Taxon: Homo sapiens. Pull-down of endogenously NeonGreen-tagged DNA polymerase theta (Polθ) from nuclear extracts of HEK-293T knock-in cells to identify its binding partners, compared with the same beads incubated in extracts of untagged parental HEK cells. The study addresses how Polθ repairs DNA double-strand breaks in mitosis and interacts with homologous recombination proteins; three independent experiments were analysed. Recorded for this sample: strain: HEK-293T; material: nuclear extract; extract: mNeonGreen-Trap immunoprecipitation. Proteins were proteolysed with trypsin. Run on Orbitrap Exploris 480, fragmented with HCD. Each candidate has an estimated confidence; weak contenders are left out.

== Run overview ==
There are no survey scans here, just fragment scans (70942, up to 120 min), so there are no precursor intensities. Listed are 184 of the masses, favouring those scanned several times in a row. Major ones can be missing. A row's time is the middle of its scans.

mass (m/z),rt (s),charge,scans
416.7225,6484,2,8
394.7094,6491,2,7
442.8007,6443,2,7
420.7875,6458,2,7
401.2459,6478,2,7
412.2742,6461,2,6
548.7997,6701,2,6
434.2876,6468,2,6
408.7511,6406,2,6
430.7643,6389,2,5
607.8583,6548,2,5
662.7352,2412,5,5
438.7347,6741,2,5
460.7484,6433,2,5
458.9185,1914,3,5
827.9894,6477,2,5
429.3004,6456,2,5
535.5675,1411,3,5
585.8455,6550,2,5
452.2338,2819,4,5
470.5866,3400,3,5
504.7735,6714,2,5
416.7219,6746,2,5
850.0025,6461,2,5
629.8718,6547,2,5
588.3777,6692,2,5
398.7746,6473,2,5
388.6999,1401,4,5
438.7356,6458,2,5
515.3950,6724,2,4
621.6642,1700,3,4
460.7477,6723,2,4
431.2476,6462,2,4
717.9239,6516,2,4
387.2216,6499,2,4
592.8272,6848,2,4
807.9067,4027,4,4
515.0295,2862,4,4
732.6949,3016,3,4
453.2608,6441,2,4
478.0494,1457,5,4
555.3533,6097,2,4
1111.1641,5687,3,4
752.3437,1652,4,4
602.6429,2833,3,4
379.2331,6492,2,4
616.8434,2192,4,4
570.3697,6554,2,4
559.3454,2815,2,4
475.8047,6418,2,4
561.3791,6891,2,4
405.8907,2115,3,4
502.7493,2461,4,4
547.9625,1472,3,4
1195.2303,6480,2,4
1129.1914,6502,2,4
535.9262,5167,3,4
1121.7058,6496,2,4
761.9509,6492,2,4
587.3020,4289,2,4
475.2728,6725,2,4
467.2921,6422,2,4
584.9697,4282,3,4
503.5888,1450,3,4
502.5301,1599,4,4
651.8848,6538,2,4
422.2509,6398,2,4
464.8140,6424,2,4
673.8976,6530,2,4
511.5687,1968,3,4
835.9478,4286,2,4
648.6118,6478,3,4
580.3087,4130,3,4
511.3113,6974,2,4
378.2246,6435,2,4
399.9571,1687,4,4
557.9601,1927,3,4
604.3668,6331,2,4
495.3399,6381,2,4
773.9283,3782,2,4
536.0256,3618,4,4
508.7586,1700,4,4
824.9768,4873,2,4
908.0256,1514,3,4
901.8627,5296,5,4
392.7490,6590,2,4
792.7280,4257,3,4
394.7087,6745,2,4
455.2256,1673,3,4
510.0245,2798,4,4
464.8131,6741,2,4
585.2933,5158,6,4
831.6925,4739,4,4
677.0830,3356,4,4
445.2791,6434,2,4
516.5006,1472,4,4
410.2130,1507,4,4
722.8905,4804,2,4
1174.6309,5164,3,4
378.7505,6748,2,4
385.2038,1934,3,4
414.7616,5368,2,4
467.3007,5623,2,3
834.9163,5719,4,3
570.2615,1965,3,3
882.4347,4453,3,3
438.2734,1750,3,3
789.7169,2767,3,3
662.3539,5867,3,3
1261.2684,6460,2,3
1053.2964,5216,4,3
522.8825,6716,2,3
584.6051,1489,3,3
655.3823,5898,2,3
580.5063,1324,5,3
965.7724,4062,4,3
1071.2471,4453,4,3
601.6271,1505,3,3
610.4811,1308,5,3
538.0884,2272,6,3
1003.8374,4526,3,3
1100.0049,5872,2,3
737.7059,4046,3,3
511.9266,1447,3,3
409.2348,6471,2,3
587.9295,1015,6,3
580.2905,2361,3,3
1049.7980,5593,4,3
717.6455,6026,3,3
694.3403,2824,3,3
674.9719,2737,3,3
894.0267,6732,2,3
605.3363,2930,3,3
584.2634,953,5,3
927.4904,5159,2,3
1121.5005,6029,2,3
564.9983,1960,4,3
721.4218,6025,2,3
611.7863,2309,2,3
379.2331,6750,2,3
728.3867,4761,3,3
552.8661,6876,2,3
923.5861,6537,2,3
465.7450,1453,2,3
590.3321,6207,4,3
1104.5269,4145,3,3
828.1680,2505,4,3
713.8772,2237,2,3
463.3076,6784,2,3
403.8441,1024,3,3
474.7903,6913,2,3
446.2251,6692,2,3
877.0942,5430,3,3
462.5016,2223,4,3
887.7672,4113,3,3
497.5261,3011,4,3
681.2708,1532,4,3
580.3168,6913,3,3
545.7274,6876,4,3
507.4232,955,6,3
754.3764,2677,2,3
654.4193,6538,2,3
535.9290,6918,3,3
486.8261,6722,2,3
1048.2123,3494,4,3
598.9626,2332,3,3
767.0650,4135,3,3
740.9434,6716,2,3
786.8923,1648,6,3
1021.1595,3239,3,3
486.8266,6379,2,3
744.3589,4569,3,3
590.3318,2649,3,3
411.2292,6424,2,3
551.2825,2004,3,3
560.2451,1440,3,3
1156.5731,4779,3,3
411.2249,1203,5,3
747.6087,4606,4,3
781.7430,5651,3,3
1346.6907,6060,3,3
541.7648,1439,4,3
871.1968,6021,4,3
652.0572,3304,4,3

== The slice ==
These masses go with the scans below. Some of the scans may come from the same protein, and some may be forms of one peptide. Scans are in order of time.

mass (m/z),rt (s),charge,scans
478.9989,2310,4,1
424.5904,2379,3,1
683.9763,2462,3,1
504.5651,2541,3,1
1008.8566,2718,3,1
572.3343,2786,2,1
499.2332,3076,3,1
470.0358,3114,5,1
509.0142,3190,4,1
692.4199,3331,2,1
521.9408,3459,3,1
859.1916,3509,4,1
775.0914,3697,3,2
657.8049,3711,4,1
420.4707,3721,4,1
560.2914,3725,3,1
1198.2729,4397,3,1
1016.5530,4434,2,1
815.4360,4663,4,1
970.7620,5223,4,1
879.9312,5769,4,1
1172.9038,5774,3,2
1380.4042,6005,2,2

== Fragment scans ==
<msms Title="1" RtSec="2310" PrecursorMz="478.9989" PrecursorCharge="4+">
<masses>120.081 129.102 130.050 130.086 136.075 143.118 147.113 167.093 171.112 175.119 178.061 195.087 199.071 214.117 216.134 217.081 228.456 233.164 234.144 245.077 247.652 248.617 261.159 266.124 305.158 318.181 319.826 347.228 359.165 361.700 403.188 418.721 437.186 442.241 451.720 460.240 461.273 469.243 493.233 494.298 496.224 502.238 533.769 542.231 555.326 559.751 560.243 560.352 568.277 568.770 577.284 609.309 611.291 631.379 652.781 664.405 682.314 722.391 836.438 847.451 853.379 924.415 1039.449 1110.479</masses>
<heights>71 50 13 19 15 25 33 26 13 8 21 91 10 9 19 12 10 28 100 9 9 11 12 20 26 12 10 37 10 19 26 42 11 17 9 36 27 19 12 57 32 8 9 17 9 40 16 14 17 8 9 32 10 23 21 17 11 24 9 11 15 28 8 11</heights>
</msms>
Matched peaks:
y1: 147.113
y2: 234.144
y3: 347.228
y4: 461.273
y6: 631.379
y8: 847.451
b3: 359.165
b4: 496.224
b4²⁺: 248.617
b5: 609.309
b5²⁺: 305.158
b6: 722.391
b6²⁺: 361.700
b7: 836.438
b7²⁺: 418.721
b8²⁺: 469.243
b9²⁺: 533.769
b10²⁺: 577.284
y1-H2O: 129.102
y1-NH3: 130.086
y2-H2O: 216.134
b8-H2O²⁺: 460.240
b10-H2O²⁺: 568.277
b10-NH3²⁺: 568.770
int. AV-CO: 143.118
int. AV: 171.112
int. ES-H2O: 199.071
int. VN: 214.117
int. ES: 217.081
Best match: RSDHLINTESEAVNLSK (near certain)
Looks chimeric with: GHAGNPRDPTDEGIFISK (4+, m/z 478.49): b2 195.087, b3 266.124, b5 437.186, y4 494.298, y6 664.405

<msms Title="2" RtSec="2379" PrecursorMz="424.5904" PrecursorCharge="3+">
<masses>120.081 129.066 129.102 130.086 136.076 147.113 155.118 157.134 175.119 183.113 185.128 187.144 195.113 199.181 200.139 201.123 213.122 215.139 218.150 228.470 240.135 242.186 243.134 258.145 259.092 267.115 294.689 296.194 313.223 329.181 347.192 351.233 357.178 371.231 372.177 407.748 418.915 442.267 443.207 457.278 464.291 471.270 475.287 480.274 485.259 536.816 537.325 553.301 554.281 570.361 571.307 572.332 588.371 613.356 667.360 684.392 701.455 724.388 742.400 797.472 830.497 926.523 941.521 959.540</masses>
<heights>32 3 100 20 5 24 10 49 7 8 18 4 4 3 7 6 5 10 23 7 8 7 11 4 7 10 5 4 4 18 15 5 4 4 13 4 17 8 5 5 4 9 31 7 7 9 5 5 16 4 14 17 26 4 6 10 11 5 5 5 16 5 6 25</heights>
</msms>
Matched peaks:
y1: 147.113
y2: 218.150
y3: 347.192
y4: 475.287
y5: 588.371
y5²⁺: 294.689
y6: 701.455
y6²⁺: 351.233
y7: 830.497
y8: 959.540
y8²⁺: 480.274
y9²⁺: 536.816
y10²⁺: 572.332
b2: 200.139
b3: 313.223
b4: 442.267
b5: 571.307
b6: 684.392
b7: 797.472
y1-H2O: 129.102
y1-NH3: 130.086
y2-NH3: 201.123
y3-H2O: 329.181
y4-H2O: 457.278
y5-H2O: 570.361
y8-H2O: 941.521
y8-H2O²⁺: 471.270
b2-NH3: 183.113
b3-NH3: 296.194
b4-NH3²⁺: 213.122
b5-H2O: 553.301
b5-NH3: 554.281
b6-NH3: 667.360
prec-NH3³⁺: 418.915
int. AI-CO: 157.134
int. AI: 185.128
int. IE-CO: 215.139
int. KE-H2O: 240.135
int. LK: 242.186
int. IE: 243.134
int. KE: 258.145
int. EE: 259.092
int. LKE: 371.231
int. IEE: 372.177
int. IEEL: 485.259
Best match: KAIEELLKEAK (near certain)

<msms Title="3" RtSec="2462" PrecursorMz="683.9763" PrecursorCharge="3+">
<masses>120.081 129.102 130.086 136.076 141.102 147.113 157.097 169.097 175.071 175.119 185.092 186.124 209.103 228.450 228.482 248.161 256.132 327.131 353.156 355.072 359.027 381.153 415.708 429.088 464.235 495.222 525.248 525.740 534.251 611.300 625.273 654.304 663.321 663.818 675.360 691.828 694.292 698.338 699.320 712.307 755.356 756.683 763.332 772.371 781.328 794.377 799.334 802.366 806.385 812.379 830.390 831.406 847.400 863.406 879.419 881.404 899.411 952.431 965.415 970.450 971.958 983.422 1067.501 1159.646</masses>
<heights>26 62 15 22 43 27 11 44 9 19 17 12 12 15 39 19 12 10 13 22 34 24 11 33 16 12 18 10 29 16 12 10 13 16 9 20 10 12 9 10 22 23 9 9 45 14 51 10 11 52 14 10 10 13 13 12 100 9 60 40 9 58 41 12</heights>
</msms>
Matched peaks:
y1: 147.113
y2: 248.161
y4: 464.235
y5: 611.300
y6: 698.338
y7: 755.356
y8: 812.379
y9: 899.411
y10: 970.450
y11: 1067.501
y11²⁺: 534.251
b4: 381.153
b6: 625.273
b7: 712.307
b8: 799.334
b10: 983.422
y1-H2O: 129.102
y1-NH3: 130.086
y8-H2O: 794.377
y9-H2O: 881.404
y10-H2O: 952.431
y11-H2O²⁺: 525.248
y11-NH3²⁺: 525.740
b7-H2O: 694.292
b8-H2O: 781.328
b10-H2O: 965.415
a4: 353.156
int. PA-CO: 141.102
int. SP-CO: 157.097
int. PA: 169.097
int. SS: 175.071
int. SP: 185.092
Imm-F: 120.081
Best match: AGDHPFSSPSPASGGSFSETK (near certain)

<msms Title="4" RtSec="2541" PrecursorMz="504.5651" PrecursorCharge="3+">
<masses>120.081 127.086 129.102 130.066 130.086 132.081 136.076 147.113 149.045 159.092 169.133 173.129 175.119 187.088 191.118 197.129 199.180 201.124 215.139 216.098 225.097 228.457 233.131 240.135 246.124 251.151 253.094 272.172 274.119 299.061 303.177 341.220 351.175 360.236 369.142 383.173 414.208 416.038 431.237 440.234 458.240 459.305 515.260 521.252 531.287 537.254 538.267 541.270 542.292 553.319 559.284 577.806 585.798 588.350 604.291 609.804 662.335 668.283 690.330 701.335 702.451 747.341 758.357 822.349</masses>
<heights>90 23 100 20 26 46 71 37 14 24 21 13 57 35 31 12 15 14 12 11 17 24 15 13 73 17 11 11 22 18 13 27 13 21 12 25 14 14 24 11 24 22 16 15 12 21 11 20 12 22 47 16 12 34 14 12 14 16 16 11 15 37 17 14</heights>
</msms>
Matched peaks:
y1: 147.113
y4: 521.252
y5: 668.283
y6²⁺: 383.173
y7: 822.349
b4: 458.240
b5: 559.284
b6: 690.330
b7: 747.341
y1-H2O: 129.102
y1-NH3: 130.086
y5-CH4SO: 604.291
y6-CH4SO²⁺: 351.175
b4-H2O: 440.234
b5-H2O: 541.270
a5: 531.287
Imm-W: 159.092
Best match: TRAETMGPM(+15.99)GWMK (likely) or TRAETMGPMGWM(+15.99)K (long shot)
Positional isomers that this scan does not fully resolve.

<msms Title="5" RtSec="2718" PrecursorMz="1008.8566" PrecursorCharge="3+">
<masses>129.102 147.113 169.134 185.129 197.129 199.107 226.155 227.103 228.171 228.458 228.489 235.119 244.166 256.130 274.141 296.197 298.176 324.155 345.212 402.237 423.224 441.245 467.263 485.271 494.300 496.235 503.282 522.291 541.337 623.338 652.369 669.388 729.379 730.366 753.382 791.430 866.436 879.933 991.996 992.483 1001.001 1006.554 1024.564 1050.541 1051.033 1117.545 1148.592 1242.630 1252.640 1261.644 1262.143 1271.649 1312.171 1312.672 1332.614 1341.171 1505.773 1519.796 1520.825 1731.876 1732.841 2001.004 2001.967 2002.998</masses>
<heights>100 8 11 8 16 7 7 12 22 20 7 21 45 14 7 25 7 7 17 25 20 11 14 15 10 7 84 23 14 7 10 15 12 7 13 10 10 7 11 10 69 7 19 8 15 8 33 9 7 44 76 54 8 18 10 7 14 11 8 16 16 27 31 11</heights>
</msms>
Matched peaks:
y1: 147.113
y2: 244.166
y3: 345.212
y5: 541.337
y6: 669.388
y12: 1271.649
y14: 1505.773
y14²⁺: 753.382
y16: 1731.876
y16²⁺: 866.436
y19: 2001.004
y19²⁺: 1001.001
y20²⁺: 1050.541
y22²⁺: 1148.592
y24²⁺: 1261.644
y25²⁺: 1312.171
b3: 274.141
b4: 402.237
b5: 503.282
b7: 729.379
b10: 1024.564
b15: 1519.796
b24²⁺: 1242.630
y1-H2O: 129.102
y2-H2O: 226.155
y6-NH3: 652.369
y19-H2O²⁺: 991.996
y19-NH3²⁺: 992.483
y24-H2O²⁺: 1252.640
b3-H2O: 256.130
b5-H2O: 485.271
b10-H2O: 1006.554
int. PV-CO: 169.134
int. PV: 197.129
int. TP: 199.107
int. PE: 227.103
int. VK: 228.171
int. PH: 235.119
int. PVV: 296.197
int. VPT: 298.176
int. PEP: 324.155
int. PEPV: 423.224
int. PVVPT: 494.300
int. PEPVV: 522.291
y20²⁺ isotope: 1051.033
y24²⁺ isotope: 1262.143
y25²⁺ isotope: 1312.672
Best match: SSVKTPEPVVPTAPEPHPTTSTDQPVTPK (near certain)

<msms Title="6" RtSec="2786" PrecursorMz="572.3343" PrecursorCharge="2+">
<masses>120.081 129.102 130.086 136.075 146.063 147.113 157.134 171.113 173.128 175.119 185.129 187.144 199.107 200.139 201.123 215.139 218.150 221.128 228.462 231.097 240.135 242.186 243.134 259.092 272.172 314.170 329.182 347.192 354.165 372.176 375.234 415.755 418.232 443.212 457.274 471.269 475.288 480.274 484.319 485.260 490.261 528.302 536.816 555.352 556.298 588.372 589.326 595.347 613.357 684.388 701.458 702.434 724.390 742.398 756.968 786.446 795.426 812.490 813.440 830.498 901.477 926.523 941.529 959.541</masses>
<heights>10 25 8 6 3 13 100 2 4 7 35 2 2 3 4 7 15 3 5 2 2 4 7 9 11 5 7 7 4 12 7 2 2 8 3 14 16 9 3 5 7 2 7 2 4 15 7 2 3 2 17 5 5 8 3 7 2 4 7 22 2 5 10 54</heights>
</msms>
Compared with scan 2, this peptide measures about 128.10 Da lighter. The peaks in common include that scan's y3, y4, y5, y6, y7, y8, y8²⁺ and y9²⁺. Moved by the same mass: scan 2's b3 to 185.129 (b2 here), b4 to 314.170 (b3 here), b5 to 443.212 (b4 here), b6 to 556.298 (b5 here).
Matched peaks:
y1: 147.113
y2: 218.150
y3: 347.192
y4: 475.288
y5: 588.372
y6: 701.458
y7: 830.498
y7²⁺: 415.755
y8: 959.541
y8²⁺: 480.274
y9²⁺: 536.816
b2: 185.129
b3: 314.170
b4: 443.212
b5: 556.298
b8: 926.523
y1-H2O: 129.102
y1-NH3: 130.086
y2-H2O: 200.139
y2-NH3: 201.123
y3-H2O: 329.182
y4-H2O: 457.274
y7-H2O: 812.490
y8-H2O: 941.529
y8-H2O²⁺: 471.269
y9-NH3²⁺: 528.302
a2: 157.134
int. IE-CO: 215.139
int. EE-CO: 231.097
int. LK: 242.186
int. IE: 243.134
int. EE: 259.092
int. IEE-H2O: 354.165
int. IEE: 372.176
int. IEEL: 485.260
Best match: AIEELLKEAK (near certain)

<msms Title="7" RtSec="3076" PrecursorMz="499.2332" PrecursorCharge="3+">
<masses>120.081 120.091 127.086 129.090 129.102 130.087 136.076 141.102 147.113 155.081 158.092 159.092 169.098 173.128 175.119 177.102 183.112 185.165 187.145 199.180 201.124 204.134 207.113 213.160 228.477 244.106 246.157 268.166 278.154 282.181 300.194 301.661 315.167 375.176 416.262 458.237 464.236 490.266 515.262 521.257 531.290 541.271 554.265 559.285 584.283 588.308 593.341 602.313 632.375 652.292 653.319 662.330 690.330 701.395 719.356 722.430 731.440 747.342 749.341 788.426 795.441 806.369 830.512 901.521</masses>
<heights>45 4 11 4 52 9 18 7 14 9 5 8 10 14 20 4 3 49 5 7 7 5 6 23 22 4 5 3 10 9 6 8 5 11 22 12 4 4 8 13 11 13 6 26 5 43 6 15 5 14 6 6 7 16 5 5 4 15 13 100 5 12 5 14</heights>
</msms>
Matched peaks:
y1: 147.113
y2: 278.154
y3: 464.236
y4: 521.257
y5: 652.292
y6: 749.341
y6²⁺: 375.176
y7: 806.369
b4: 458.237
b5: 559.285
b6: 690.330
b7: 747.342
y1-H2O: 129.102
y1-NH3: 130.087
b5-H2O: 541.271
a5: 531.290
a6: 662.330
a7: 719.356
Imm-W: 159.092
Best match: TRAETMGPMGWMK (near certain)

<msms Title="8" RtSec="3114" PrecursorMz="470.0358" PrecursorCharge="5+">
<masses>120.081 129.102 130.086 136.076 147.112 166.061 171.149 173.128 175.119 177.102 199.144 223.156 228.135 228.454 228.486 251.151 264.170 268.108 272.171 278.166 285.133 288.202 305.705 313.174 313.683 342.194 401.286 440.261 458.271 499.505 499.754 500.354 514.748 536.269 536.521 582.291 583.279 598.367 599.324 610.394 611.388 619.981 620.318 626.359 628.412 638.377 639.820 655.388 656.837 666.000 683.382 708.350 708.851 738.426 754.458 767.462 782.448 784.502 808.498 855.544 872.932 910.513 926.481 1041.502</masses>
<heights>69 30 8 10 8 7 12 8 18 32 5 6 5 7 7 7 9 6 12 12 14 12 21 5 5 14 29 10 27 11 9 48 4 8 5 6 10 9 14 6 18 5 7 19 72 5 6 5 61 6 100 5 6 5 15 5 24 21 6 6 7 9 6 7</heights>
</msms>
Matched peaks:
y1: 147.112
y8²⁺: 514.748
y9²⁺: 583.279
y10²⁺: 639.820
y11²⁺: 708.350
y14²⁺: 872.932
y14³⁺: 582.291
y15³⁺: 619.981
y1-H2O: 129.102
y1-NH3: 130.086
a2: 177.102
Imm-F: 120.081
y15³⁺ isotope: 620.318
y11²⁺ isotope: 708.851
Best match: GFFHISELHIHWRDHTGEK (very likely)
Looks chimeric with: RLSTPAGVQVILR (3+, m/z 470.62): y1 175.119, y2 288.202, y3 401.286, b4 458.271, y4 500.354, b6 626.359, y5 628.412, b7 683.382, b8 782.448, y7 784.502, y8 855.544, b9 910.513

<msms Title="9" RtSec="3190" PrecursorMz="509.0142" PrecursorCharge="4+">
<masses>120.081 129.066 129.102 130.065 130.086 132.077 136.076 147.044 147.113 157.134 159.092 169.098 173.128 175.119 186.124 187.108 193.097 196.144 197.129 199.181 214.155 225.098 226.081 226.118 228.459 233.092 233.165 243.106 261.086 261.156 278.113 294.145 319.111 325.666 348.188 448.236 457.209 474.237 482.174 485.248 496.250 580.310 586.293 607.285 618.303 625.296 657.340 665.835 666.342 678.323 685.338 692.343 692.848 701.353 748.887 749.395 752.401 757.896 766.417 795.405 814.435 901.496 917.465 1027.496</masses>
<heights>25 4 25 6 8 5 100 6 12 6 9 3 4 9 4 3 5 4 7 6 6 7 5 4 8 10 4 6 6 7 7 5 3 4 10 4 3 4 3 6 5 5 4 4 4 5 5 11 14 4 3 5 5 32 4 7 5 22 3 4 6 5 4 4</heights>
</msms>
Matched peaks:
y1: 147.113
y2: 261.156
y3: 348.188
y4: 485.248
y5: 586.293
y9: 1027.496
y11²⁺: 665.835
y12²⁺: 701.353
y13²⁺: 757.896
y14²⁺: 814.435
b2: 278.113
y1-H2O: 129.102
y1-NH3: 130.086
y8-NH3²⁺: 457.209
y12-H2O²⁺: 692.343
y12-NH3²⁺: 692.848
y13-H2O²⁺: 748.887
b2-NH3: 261.086
int. HS: 225.098
Imm-F: 120.081
Imm-Y: 136.076
Imm-W: 159.092
y11²⁺ isotope: 666.342
y13-H2O²⁺ isotope: 749.395
Best match: YNQILAFRPTGWTHSNK (near certain)

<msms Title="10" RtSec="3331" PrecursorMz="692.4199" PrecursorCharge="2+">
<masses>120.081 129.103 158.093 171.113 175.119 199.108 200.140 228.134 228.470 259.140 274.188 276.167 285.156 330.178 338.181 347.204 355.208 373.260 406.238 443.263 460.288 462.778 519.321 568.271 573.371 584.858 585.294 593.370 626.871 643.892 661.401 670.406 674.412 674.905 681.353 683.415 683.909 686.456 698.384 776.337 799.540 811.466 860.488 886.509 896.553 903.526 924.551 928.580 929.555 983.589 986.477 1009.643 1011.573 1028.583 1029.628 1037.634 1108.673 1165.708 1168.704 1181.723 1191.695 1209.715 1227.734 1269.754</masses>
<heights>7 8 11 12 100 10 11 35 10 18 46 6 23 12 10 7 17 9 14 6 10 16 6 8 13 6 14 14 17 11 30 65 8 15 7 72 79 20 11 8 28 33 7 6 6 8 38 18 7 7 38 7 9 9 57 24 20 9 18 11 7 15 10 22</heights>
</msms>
Matched peaks:
y1: 175.119
y2: 276.167
y11: 1168.704
y11²⁺: 584.858
b4: 443.263
b11: 1108.673
b12: 1209.715
y1-NH3: 158.093
y2-NH3: 259.140
y3-H2O: 355.208
y9-NH3: 924.551
y9-NH3²⁺: 462.778
b2-NH3: 199.108
a12: 1181.723
prec-H2O²⁺: 683.415
prec-NH3²⁺: 683.909
int. VGA: 228.134
int. QVG: 285.156
Best match: KSQVGAIIITPTR (very likely)

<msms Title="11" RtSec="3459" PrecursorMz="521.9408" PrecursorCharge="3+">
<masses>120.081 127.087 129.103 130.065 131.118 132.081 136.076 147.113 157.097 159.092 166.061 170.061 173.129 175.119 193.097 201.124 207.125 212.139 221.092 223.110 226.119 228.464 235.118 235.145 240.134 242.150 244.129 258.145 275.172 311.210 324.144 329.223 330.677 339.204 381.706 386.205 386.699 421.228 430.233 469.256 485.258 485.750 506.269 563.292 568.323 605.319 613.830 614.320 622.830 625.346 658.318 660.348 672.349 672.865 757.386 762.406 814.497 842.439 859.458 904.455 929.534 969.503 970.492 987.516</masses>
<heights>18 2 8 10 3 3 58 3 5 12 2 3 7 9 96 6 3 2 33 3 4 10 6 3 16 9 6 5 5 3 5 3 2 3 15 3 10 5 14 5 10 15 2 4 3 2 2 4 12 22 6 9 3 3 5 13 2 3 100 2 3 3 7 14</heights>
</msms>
Matched peaks:
y1: 175.119
y3: 469.256
y4: 568.323
y5: 625.346
y6: 762.406
y6²⁺: 381.706
y7: 859.458
y7²⁺: 430.233
y8: 987.516
y11²⁺: 622.830
b2: 221.092
y7-NH3: 842.439
y8-NH3: 970.492
y8-NH3²⁺: 485.750
y11-H2O²⁺: 613.830
y11-NH3²⁺: 614.320
a2: 193.097
int. VG-CO: 129.103
int. VG: 157.097
int. SI-CO: 173.129
int. SI: 201.124
int. PH-CO: 207.125
int. QP: 226.119
int. PH: 235.118
int. GSI-H2O: 240.134
int. IQ: 242.150
int. VGS: 244.129
int. GSI: 258.145
int. IQP: 339.204
int. GSIQ: 386.205
Imm-F: 120.081
Imm-Y: 136.076
Best match: GYVGSIQPHGVFFR (near certain)
Looks chimeric with: EGLRSDVFPGPSFR (3+, m/z 521.94): y4 506.269, y5 563.292, b6 658.318, y6 660.348, b7 757.386, b8 904.455

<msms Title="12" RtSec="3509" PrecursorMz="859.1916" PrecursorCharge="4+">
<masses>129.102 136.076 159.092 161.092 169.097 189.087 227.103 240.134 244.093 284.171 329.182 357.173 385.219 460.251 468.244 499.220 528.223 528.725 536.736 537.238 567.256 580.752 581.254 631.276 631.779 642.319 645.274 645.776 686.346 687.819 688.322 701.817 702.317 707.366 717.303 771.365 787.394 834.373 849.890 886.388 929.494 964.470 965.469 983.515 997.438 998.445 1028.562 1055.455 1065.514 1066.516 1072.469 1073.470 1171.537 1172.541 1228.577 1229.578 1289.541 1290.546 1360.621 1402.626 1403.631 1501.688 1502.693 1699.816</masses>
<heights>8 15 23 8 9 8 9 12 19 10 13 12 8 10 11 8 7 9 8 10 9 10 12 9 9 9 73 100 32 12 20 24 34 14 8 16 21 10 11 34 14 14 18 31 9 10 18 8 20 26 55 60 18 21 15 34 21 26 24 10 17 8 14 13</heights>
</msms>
Matched peaks:
y4: 460.251
y6: 686.346
y7: 787.394
y9: 983.515
y16: 1699.816
b9: 929.494
b10: 1028.562
Best match: SSVKTPETVVPAAPELQPSTSTDQPVTPEPTSR (toss-up)

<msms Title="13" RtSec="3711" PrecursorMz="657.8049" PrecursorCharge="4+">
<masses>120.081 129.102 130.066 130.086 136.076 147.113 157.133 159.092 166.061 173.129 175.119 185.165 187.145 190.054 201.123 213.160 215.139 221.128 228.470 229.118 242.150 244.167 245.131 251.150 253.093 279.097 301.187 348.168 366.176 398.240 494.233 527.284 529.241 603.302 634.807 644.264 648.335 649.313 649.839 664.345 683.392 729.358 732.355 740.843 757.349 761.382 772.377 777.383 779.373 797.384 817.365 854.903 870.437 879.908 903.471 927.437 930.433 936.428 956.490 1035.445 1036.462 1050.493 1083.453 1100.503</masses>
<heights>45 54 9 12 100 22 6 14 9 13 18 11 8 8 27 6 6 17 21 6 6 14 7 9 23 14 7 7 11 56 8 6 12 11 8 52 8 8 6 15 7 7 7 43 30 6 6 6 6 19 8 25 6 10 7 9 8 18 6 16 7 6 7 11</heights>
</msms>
Matched peaks:
y1: 147.113
y2: 244.167
y3: 301.187
y4: 398.240
y5: 527.284
y6: 664.345
y7: 779.373
y11²⁺: 634.807
y13²⁺: 740.843
y13³⁺: 494.233
y14²⁺: 797.384
y15²⁺: 854.903
y16²⁺: 936.428
y18²⁺: 1050.493
b2: 253.093
b3: 366.176
b4: 529.241
b5: 644.264
b6: 757.349
b8: 1035.445
y1-H2O: 129.102
y1-NH3: 130.086
y16-H2O²⁺: 927.437
b3-H2O: 348.168
a6: 729.358
int. DL-CO: 201.123
int. DL: 229.118
int. YD: 279.097
Imm-F: 120.081
Imm-Y: 136.076
Best match: HDLYDIYDLPDRGFEDHEPGPK (near certain)

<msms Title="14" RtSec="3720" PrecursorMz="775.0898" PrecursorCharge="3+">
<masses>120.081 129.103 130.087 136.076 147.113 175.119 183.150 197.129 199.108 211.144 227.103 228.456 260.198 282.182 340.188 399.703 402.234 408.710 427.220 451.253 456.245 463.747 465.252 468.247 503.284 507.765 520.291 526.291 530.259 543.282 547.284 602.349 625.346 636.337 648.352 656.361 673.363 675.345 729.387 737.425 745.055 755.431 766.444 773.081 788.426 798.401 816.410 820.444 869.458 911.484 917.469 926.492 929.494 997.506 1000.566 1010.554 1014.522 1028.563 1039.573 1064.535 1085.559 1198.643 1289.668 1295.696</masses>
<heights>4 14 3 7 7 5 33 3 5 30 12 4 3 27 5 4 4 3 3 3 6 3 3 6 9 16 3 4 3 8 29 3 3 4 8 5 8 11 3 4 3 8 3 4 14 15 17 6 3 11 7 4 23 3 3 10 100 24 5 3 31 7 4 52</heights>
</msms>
Matched peaks:
y1: 175.119
y5: 547.284
y6: 675.345
y7: 788.426
y8: 917.469
y9: 1014.522
y9²⁺: 507.765
y10: 1085.559
y10²⁺: 543.282
y11: 1198.643
y12: 1295.696
y12²⁺: 648.352
b4: 402.234
b5: 503.284
b8: 816.410
b8²⁺: 408.710
b9: 929.494
b9²⁺: 465.252
b10: 1028.563
y5-NH3: 530.259
b8-H2O: 798.401
b8-H2O²⁺: 399.703
b9-H2O: 911.484
b9-H2O²⁺: 456.245
b10-H2O: 1010.554
a10: 1000.566
int. PI-CO: 183.150
int. VP: 197.129
int. TP: 199.108
int. PI: 211.144
int. PE: 227.103
int. PIA: 282.182
int. PEL: 340.188
int. PESI: 427.220
int. PELQ: 468.247
int. PESIV: 526.291
Best match: SSVKTPESIVPIAPELQPSTSR (near certain)

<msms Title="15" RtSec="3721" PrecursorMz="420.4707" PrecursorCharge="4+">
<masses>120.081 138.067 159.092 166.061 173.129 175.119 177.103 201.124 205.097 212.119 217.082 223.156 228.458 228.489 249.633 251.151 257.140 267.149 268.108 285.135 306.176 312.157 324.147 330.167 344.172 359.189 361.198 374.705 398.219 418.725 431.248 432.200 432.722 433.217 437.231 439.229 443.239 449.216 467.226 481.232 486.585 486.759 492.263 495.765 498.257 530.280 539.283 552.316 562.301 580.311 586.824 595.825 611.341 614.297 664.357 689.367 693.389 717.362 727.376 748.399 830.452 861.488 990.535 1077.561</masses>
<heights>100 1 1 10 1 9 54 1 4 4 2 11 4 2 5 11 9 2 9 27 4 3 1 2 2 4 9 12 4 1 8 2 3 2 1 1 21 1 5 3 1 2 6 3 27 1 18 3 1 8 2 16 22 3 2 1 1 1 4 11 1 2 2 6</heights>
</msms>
Compared with scan 8, this peptide measures about 667.29 Da lighter. Shifted by that mass, divided by the ion's charge: scan 8's y9²⁺ to 249.633 (y3²⁺ here), y10²⁺ to 306.176 (y4²⁺ here), y11²⁺ to 374.705 (y5²⁺ here), y14²⁺ to 539.283 (y8²⁺ here).
Matched peaks:
y1: 175.119
y2: 361.198
y3: 498.257
y3²⁺: 249.633
y4: 611.341
y4²⁺: 306.176
y5: 748.399
y5²⁺: 374.705
y6: 861.488
y6²⁺: 431.248
y7: 990.535
y7²⁺: 495.765
y8: 1077.561
y8²⁺: 539.283
y9²⁺: 595.825
y10²⁺: 664.357
y10³⁺: 443.239
y11³⁺: 492.263
b2: 205.097
y2-NH3: 344.172
y3-NH3: 481.232
y7-H2O²⁺: 486.759
y8-H2O²⁺: 530.280
y9-H2O²⁺: 586.824
a2: 177.103
int. IS-CO: 173.129
int. IS: 201.124
int. SE: 217.082
int. HI-CO: 223.156
int. HI: 251.151
int. FH-CO: 257.140
int. FH: 285.135
int. ISE-H2O: 312.157
int. HW: 324.147
int. ISE: 330.167
int. FHI: 398.219
int. IHW: 437.231
int. HISE: 467.226
Imm-F: 120.081
Imm-W: 159.092
Best match: GFFHISELHIHWR (near certain)

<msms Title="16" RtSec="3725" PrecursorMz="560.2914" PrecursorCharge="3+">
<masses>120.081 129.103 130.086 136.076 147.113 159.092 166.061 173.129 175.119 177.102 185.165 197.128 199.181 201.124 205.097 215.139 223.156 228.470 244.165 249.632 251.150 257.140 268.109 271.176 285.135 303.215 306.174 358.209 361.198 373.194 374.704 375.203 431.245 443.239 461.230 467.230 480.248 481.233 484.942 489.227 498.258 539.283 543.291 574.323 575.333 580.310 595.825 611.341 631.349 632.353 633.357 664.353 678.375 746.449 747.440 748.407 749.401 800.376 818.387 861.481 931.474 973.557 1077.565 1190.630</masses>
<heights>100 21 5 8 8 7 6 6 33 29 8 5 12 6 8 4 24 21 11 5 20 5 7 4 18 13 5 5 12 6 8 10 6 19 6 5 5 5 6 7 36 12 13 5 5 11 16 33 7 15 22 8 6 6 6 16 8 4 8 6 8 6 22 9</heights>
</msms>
The same neutral mass as scan 15, at another charge and at about the same time. The peaks in common include scan 15's y5²⁺, y6, y6²⁺, y8, y8²⁺, y9²⁺, y10²⁺ and y10³⁺.
Matched peaks:
y1: 175.119
y2: 361.198
y3: 498.258
y3²⁺: 249.632
y4: 611.341
y4²⁺: 306.174
y5: 748.407
y5²⁺: 374.704
y6: 861.481
y6²⁺: 431.245
y8: 1077.565
y8²⁺: 539.283
y9²⁺: 595.825
y10²⁺: 664.353
y10³⁺: 443.239
b2: 205.097
b4: 489.227
b7: 818.387
b8: 931.474
y3-H2O: 480.248
y3-NH3: 481.233
b7-H2O: 800.376
a2: 177.102
a4: 461.230
int. IS-CO: 173.129
int. IS: 201.124
int. HI-CO: 223.156
int. HI: 251.150
int. FH-CO: 257.140
int. FH: 285.135
Imm-F: 120.081
Imm-W: 159.092
Best match: GFFHISELHIHWR (near certain)

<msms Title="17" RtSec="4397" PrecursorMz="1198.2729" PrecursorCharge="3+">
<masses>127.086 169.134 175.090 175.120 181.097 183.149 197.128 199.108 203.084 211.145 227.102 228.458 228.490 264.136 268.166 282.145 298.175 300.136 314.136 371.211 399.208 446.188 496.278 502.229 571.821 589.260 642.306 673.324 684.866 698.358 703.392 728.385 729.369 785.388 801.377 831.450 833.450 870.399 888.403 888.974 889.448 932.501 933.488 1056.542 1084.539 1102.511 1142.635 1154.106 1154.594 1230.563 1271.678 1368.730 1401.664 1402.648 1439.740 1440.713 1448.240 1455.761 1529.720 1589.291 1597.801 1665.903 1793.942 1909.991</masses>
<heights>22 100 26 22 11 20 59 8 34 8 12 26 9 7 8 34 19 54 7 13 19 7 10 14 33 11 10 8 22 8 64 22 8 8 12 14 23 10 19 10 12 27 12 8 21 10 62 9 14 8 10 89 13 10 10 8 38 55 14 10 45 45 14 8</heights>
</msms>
Matched peaks:
y1: 175.120
y6: 703.392
y7: 831.450
y8: 932.501
y10: 1142.635
y10²⁺: 571.821
y11: 1271.678
y12: 1368.730
y12²⁺: 684.866
y13: 1455.761
y13²⁺: 728.385
y15: 1665.903
y15²⁺: 833.450
y16: 1793.942
y21²⁺: 1154.106
y26²⁺: 1448.240
y29²⁺: 1597.801
b2: 203.084
b3: 300.136
b4: 399.208
b7: 698.358
y16-NH3²⁺: 888.974
y26-NH3²⁺: 1439.740
y29-NH3²⁺: 1589.291
a2: 175.090
a4: 371.211
int. PV-CO: 169.134
int. PT-H2O: 181.097
int. PI-CO: 183.149
int. PV: 197.128
int. PT: 199.108
int. PI: 211.145
int. PE: 227.102
int. VPT: 298.175
int. SPE: 314.136
int. TTDQ: 446.188
int. PVPTT: 496.278
int. PEFQ: 502.229
int. PEFQS: 589.260
int. PVTTDQ: 642.306
int. PTTPEF: 673.324
Best match: AMPVPTTPEFQSPVTTDQPISPEPITQPSCIKR (very likely)

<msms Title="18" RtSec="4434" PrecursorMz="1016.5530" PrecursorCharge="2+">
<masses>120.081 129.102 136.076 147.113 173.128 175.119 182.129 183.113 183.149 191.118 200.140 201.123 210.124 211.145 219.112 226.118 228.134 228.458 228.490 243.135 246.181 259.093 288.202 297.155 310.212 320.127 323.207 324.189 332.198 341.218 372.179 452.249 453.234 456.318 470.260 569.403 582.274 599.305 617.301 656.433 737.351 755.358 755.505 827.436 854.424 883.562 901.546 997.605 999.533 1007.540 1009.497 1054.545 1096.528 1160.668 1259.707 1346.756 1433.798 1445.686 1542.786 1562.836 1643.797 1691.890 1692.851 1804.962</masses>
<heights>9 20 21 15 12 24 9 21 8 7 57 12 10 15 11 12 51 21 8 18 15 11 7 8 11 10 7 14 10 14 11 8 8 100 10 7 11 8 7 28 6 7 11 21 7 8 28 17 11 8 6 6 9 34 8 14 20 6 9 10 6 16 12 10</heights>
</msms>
Matched peaks:
y1: 147.113
y2: 246.181
y4: 456.318
y5: 569.403
y6: 656.433
y7: 755.505
y8: 883.562
y9: 997.605
y10: 1160.668
y12: 1346.756
y13: 1433.798
y14: 1562.836
y15: 1691.890
y16: 1804.962
b2: 228.134
b3: 341.218
b4: 470.260
b5: 599.305
y1-H2O: 129.102
b2-H2O: 210.124
b3-H2O: 323.207
b3-NH3: 324.189
b4-H2O: 452.249
b4-NH3: 453.234
b5-NH3: 582.274
b7-H2O: 755.358
b8-H2O: 854.424
b13-H2O: 1445.686
a2: 200.140
prec-H2O²⁺: 1007.540
int. SL-CO: 173.128
int. SL-H2O: 183.113
int. LP-CO: 183.149
int. SL: 201.123
int. LP: 211.145
int. IE: 243.135
int. EE: 259.093
int. PLV: 310.212
int. IEE: 372.179
Imm-Y: 136.076
Best match: QVIEESSVYNQVSLPLVK (near certain)

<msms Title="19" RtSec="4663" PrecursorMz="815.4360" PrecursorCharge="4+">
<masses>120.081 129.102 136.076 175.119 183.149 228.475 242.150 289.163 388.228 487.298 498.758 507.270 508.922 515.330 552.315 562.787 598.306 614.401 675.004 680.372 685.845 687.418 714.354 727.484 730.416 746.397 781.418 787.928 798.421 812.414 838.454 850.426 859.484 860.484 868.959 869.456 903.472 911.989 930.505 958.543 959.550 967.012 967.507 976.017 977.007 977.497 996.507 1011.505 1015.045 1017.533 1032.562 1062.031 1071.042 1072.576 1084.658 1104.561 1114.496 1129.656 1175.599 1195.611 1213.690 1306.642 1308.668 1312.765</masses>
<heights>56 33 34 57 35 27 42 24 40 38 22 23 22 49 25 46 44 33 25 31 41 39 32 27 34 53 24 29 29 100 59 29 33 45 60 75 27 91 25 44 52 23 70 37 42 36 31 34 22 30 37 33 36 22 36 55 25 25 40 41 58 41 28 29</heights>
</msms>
Matched peaks:
y1: 175.119
y5: 515.330
y6: 614.401
y7: 727.484
y11: 1213.690
y12: 1312.765
y13²⁺: 730.416
y14²⁺: 787.928
y15²⁺: 838.454
y16²⁺: 911.989
y17²⁺: 976.017
y18²⁺: 1032.562
b5: 552.315
b6: 680.372
b7: 781.418
b9: 996.507
b9²⁺: 498.758
b10²⁺: 562.787
b11: 1195.611
b11²⁺: 598.306
b26³⁺: 967.507
y16-NH3²⁺: 903.472
y17-H2O²⁺: 967.012
int. IQ: 242.150
Imm-F: 120.081
Best match: ISTHIQTSQQALQFTDFVENDKLVGVALR (near certain)

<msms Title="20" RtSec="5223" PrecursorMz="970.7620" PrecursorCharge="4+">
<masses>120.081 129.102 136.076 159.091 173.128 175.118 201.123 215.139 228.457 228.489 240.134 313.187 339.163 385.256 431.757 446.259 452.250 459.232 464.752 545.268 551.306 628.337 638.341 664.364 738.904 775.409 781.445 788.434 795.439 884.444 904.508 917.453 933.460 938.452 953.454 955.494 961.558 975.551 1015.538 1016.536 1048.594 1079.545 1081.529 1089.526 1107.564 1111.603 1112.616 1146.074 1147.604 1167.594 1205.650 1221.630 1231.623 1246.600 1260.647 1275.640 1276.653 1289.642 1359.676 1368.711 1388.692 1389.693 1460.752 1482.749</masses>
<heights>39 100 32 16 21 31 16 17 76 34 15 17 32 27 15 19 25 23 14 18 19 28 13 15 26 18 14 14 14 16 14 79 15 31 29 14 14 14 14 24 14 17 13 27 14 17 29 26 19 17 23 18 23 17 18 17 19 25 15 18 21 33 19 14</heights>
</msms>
Matched peaks:
y4: 446.259
y9: 917.453
y9²⁺: 459.232
y10: 1016.536
y12: 1246.600
y13: 1359.676
y17²⁺: 884.444
y21²⁺: 1089.526
y22²⁺: 1146.074
b2: 201.123
b8²⁺: 431.757
b14²⁺: 738.904
b15²⁺: 795.439
b27³⁺: 955.494
y1-H2O: 129.102
a2: 173.128
Best match: SIKPTHVVVTLEDGIIGCIHASHILDDVPEGTSPTTK (very likely)

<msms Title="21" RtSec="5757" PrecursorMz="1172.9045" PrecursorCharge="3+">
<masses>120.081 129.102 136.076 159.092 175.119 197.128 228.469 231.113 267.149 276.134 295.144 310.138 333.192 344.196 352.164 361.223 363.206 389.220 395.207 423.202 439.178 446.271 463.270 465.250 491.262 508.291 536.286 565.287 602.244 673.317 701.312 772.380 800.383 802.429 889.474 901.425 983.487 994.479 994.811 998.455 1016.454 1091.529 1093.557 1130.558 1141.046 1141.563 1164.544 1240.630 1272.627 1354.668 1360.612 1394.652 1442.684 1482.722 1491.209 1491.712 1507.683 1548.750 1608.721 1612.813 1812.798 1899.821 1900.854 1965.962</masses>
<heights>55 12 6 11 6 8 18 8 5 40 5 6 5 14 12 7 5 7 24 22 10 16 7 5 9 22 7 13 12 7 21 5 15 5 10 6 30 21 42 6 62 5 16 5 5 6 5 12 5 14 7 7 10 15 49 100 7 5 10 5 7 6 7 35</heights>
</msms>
Matched peaks:
y1: 175.119
y4: 446.271
y8: 889.474
y10: 1093.557
y11: 1240.630
y12: 1354.668
y17: 1965.962
y17²⁺: 983.487
y19²⁺: 1091.529
y20²⁺: 1141.046
y25²⁺: 1442.684
y26²⁺: 1491.209
b3: 276.134
b4: 423.202
b5: 536.286
a4: 395.207
a5: 508.291
int. PPD: 310.138
int. GFF: 352.164
int. PPDE: 439.178
int. GFFL: 465.250
int. PPDEY: 602.244
int. PPDEYV: 701.312
Imm-F: 120.081
Imm-Y: 136.076
y26²⁺ isotope: 1491.712
Best match: AGFFLPPDEYVVTDPEQEKNFGFSLQDALSR (very likely)

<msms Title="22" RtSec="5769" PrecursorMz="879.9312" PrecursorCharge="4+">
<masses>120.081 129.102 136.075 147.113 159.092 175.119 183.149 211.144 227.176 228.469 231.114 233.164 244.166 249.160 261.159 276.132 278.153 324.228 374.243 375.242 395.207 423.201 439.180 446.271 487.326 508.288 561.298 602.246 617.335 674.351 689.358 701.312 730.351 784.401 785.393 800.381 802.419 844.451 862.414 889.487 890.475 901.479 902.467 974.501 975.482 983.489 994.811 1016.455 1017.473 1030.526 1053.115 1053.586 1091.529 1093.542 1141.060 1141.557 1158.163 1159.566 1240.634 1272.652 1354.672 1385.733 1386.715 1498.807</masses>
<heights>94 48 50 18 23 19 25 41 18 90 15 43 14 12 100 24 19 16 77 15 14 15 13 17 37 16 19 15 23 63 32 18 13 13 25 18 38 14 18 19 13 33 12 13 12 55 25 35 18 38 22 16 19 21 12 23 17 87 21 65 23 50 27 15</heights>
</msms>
The same neutral mass as scan 21, in a different charge state and at about the same time. The peaks in common include that scan's y1, y4, y8, y11, y12, y17²⁺, y19²⁺ and y20²⁺.
Matched peaks:
y1: 175.119
y3: 375.242
y4: 446.271
y5: 561.298
y6: 689.358
y8: 889.487
y11: 1240.634
y12: 1354.672
y17²⁺: 983.489
y19²⁺: 1091.529
y20²⁺: 1141.060
b3: 276.132
b4: 423.201
y17-H2O²⁺: 974.501
a4: 395.207
int. PPDE: 439.180
int. PPDEY: 602.246
int. PPDEYV: 701.312
Imm-F: 120.081
Imm-Y: 136.075
y20²⁺ isotope: 1141.557
Best match: AGFFLPPDEYVVTDPEQEKNFGFSLQDALSR (very likely)
Looks chimeric with: IFILLEEVQGPLEMK (2+, m/z 879.99): y1 147.113, b2 261.159, y2 278.153, b3 374.243, b4 487.326, y5 617.335, y6 674.351, y7 802.419, y8 901.479, y9 1030.526, y10 1159.566, y11 1272.652, y12 1385.733

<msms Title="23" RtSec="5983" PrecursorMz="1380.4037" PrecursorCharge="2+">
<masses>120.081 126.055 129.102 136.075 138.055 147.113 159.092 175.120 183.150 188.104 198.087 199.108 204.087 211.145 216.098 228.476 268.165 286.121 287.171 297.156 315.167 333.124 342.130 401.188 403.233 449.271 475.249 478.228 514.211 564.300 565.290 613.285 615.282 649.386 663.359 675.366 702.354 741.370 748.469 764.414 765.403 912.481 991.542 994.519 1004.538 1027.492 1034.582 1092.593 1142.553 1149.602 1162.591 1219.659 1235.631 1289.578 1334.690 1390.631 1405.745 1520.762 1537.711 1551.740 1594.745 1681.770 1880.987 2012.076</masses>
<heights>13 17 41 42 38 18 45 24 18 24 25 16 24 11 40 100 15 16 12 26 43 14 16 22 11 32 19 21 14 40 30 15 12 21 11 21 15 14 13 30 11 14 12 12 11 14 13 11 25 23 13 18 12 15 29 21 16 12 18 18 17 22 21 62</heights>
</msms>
Matched peaks: none
Best match: not identified

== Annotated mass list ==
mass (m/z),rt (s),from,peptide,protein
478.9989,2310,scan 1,RSDHLINTESEAVNLSK,DCLRE1A
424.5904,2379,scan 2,KAIEELLKEAK,POLR1D
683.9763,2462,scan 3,AGDHPFSSPSPASGGSFSETK,DCLRE1A
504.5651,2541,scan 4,TRAETMGPM(+15.99)GWMK (site uncertain),POLR1D
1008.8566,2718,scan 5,SSVKTPEPVVPTAPEPHPTTSTDQPVTPK,MDC1
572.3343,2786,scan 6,AIEELLKEAK,POLR1D
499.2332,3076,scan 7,TRAETMGPMGWMK,POLR1D
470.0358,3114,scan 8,GFFHISELHIHWRDHTGEK,ZNF664
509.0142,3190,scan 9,YNQILAFRPTGWTHSNK,DCLRE1A
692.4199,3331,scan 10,KSQVGAIIITPTR,DDX55
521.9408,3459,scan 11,GYVGSIQPHGVFFR,PDCD11
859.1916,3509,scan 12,SSVKTPETVVPAAPELQPSTSTDQPVTPEPTSR (uncertain),"MDC1, if the peptide is right"
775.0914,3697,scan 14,SSVKTPESIVPIAPELQPSTSR,MDC1
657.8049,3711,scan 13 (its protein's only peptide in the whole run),HDLYDIYDLPDRGFEDHEPGPK,ZC3H10 (rests on one peptide)
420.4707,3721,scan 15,GFFHISELHIHWR,ZNF664
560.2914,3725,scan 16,GFFHISELHIHWR,ZNF664
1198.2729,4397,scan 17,AMPVPTTPEFQSPVTTDQPISPEPITQPSCIKR,MDC1
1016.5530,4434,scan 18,QVIEESSVYNQVSLPLVK,DCLRE1A
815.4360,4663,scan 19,ISTHIQTSQQALQFTDFVENDKLVGVALR,DCLRE1A
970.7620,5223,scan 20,SIKPTHVVVTLEDGIIGCIHASHILDDVPEGTSPTTK,PDCD11
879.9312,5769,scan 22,AGFFLPPDEYVVTDPEQEKNFGFSLQDALSR,MDC1
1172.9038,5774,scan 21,AGFFLPPDEYVVTDPEQEKNFGFSLQDALSR,MDC1
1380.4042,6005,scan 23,unknown,-

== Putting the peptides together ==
- Scans 1, 3, 9, 18 and 19: 5 peptides of DNA cross-link repair 1A protein (DCLRE1A, Q6PJP8). These scans cover residues 182-202, 248-276, 445-462, 652-668 and 953-969 of its 1040 residues.
- Scans 2, 4, 6 and 7: 3 peptides of Protein POLR1D, isoform 2 (POLR1D, P0DPB5). These scans cover residues 10-20 and 24-36 of its 122 residues.
- Scans 5, 14, 17, 21 and 22: 4 peptides of Mediator of DNA damage checkpoint protein 1 (MDC1, Q14676). These scans cover residues 1563-1584, 1604-1632, 1691-1723 and 1959-1989 of its 2089 residues. Scan 12 may belong here too.
- Scans 8, 15 and 16: 2 peptides of Zinc finger protein 664 (ZNF664, Q8N3J9). These scans cover residues 39-57 of its 261 residues.
- Scans 11 and 20: 2 peptides of Protein RRP5 homolog (PDCD11, Q14690). These scans cover residues 1045-1081 and 1329-1342 of its 1871 residues.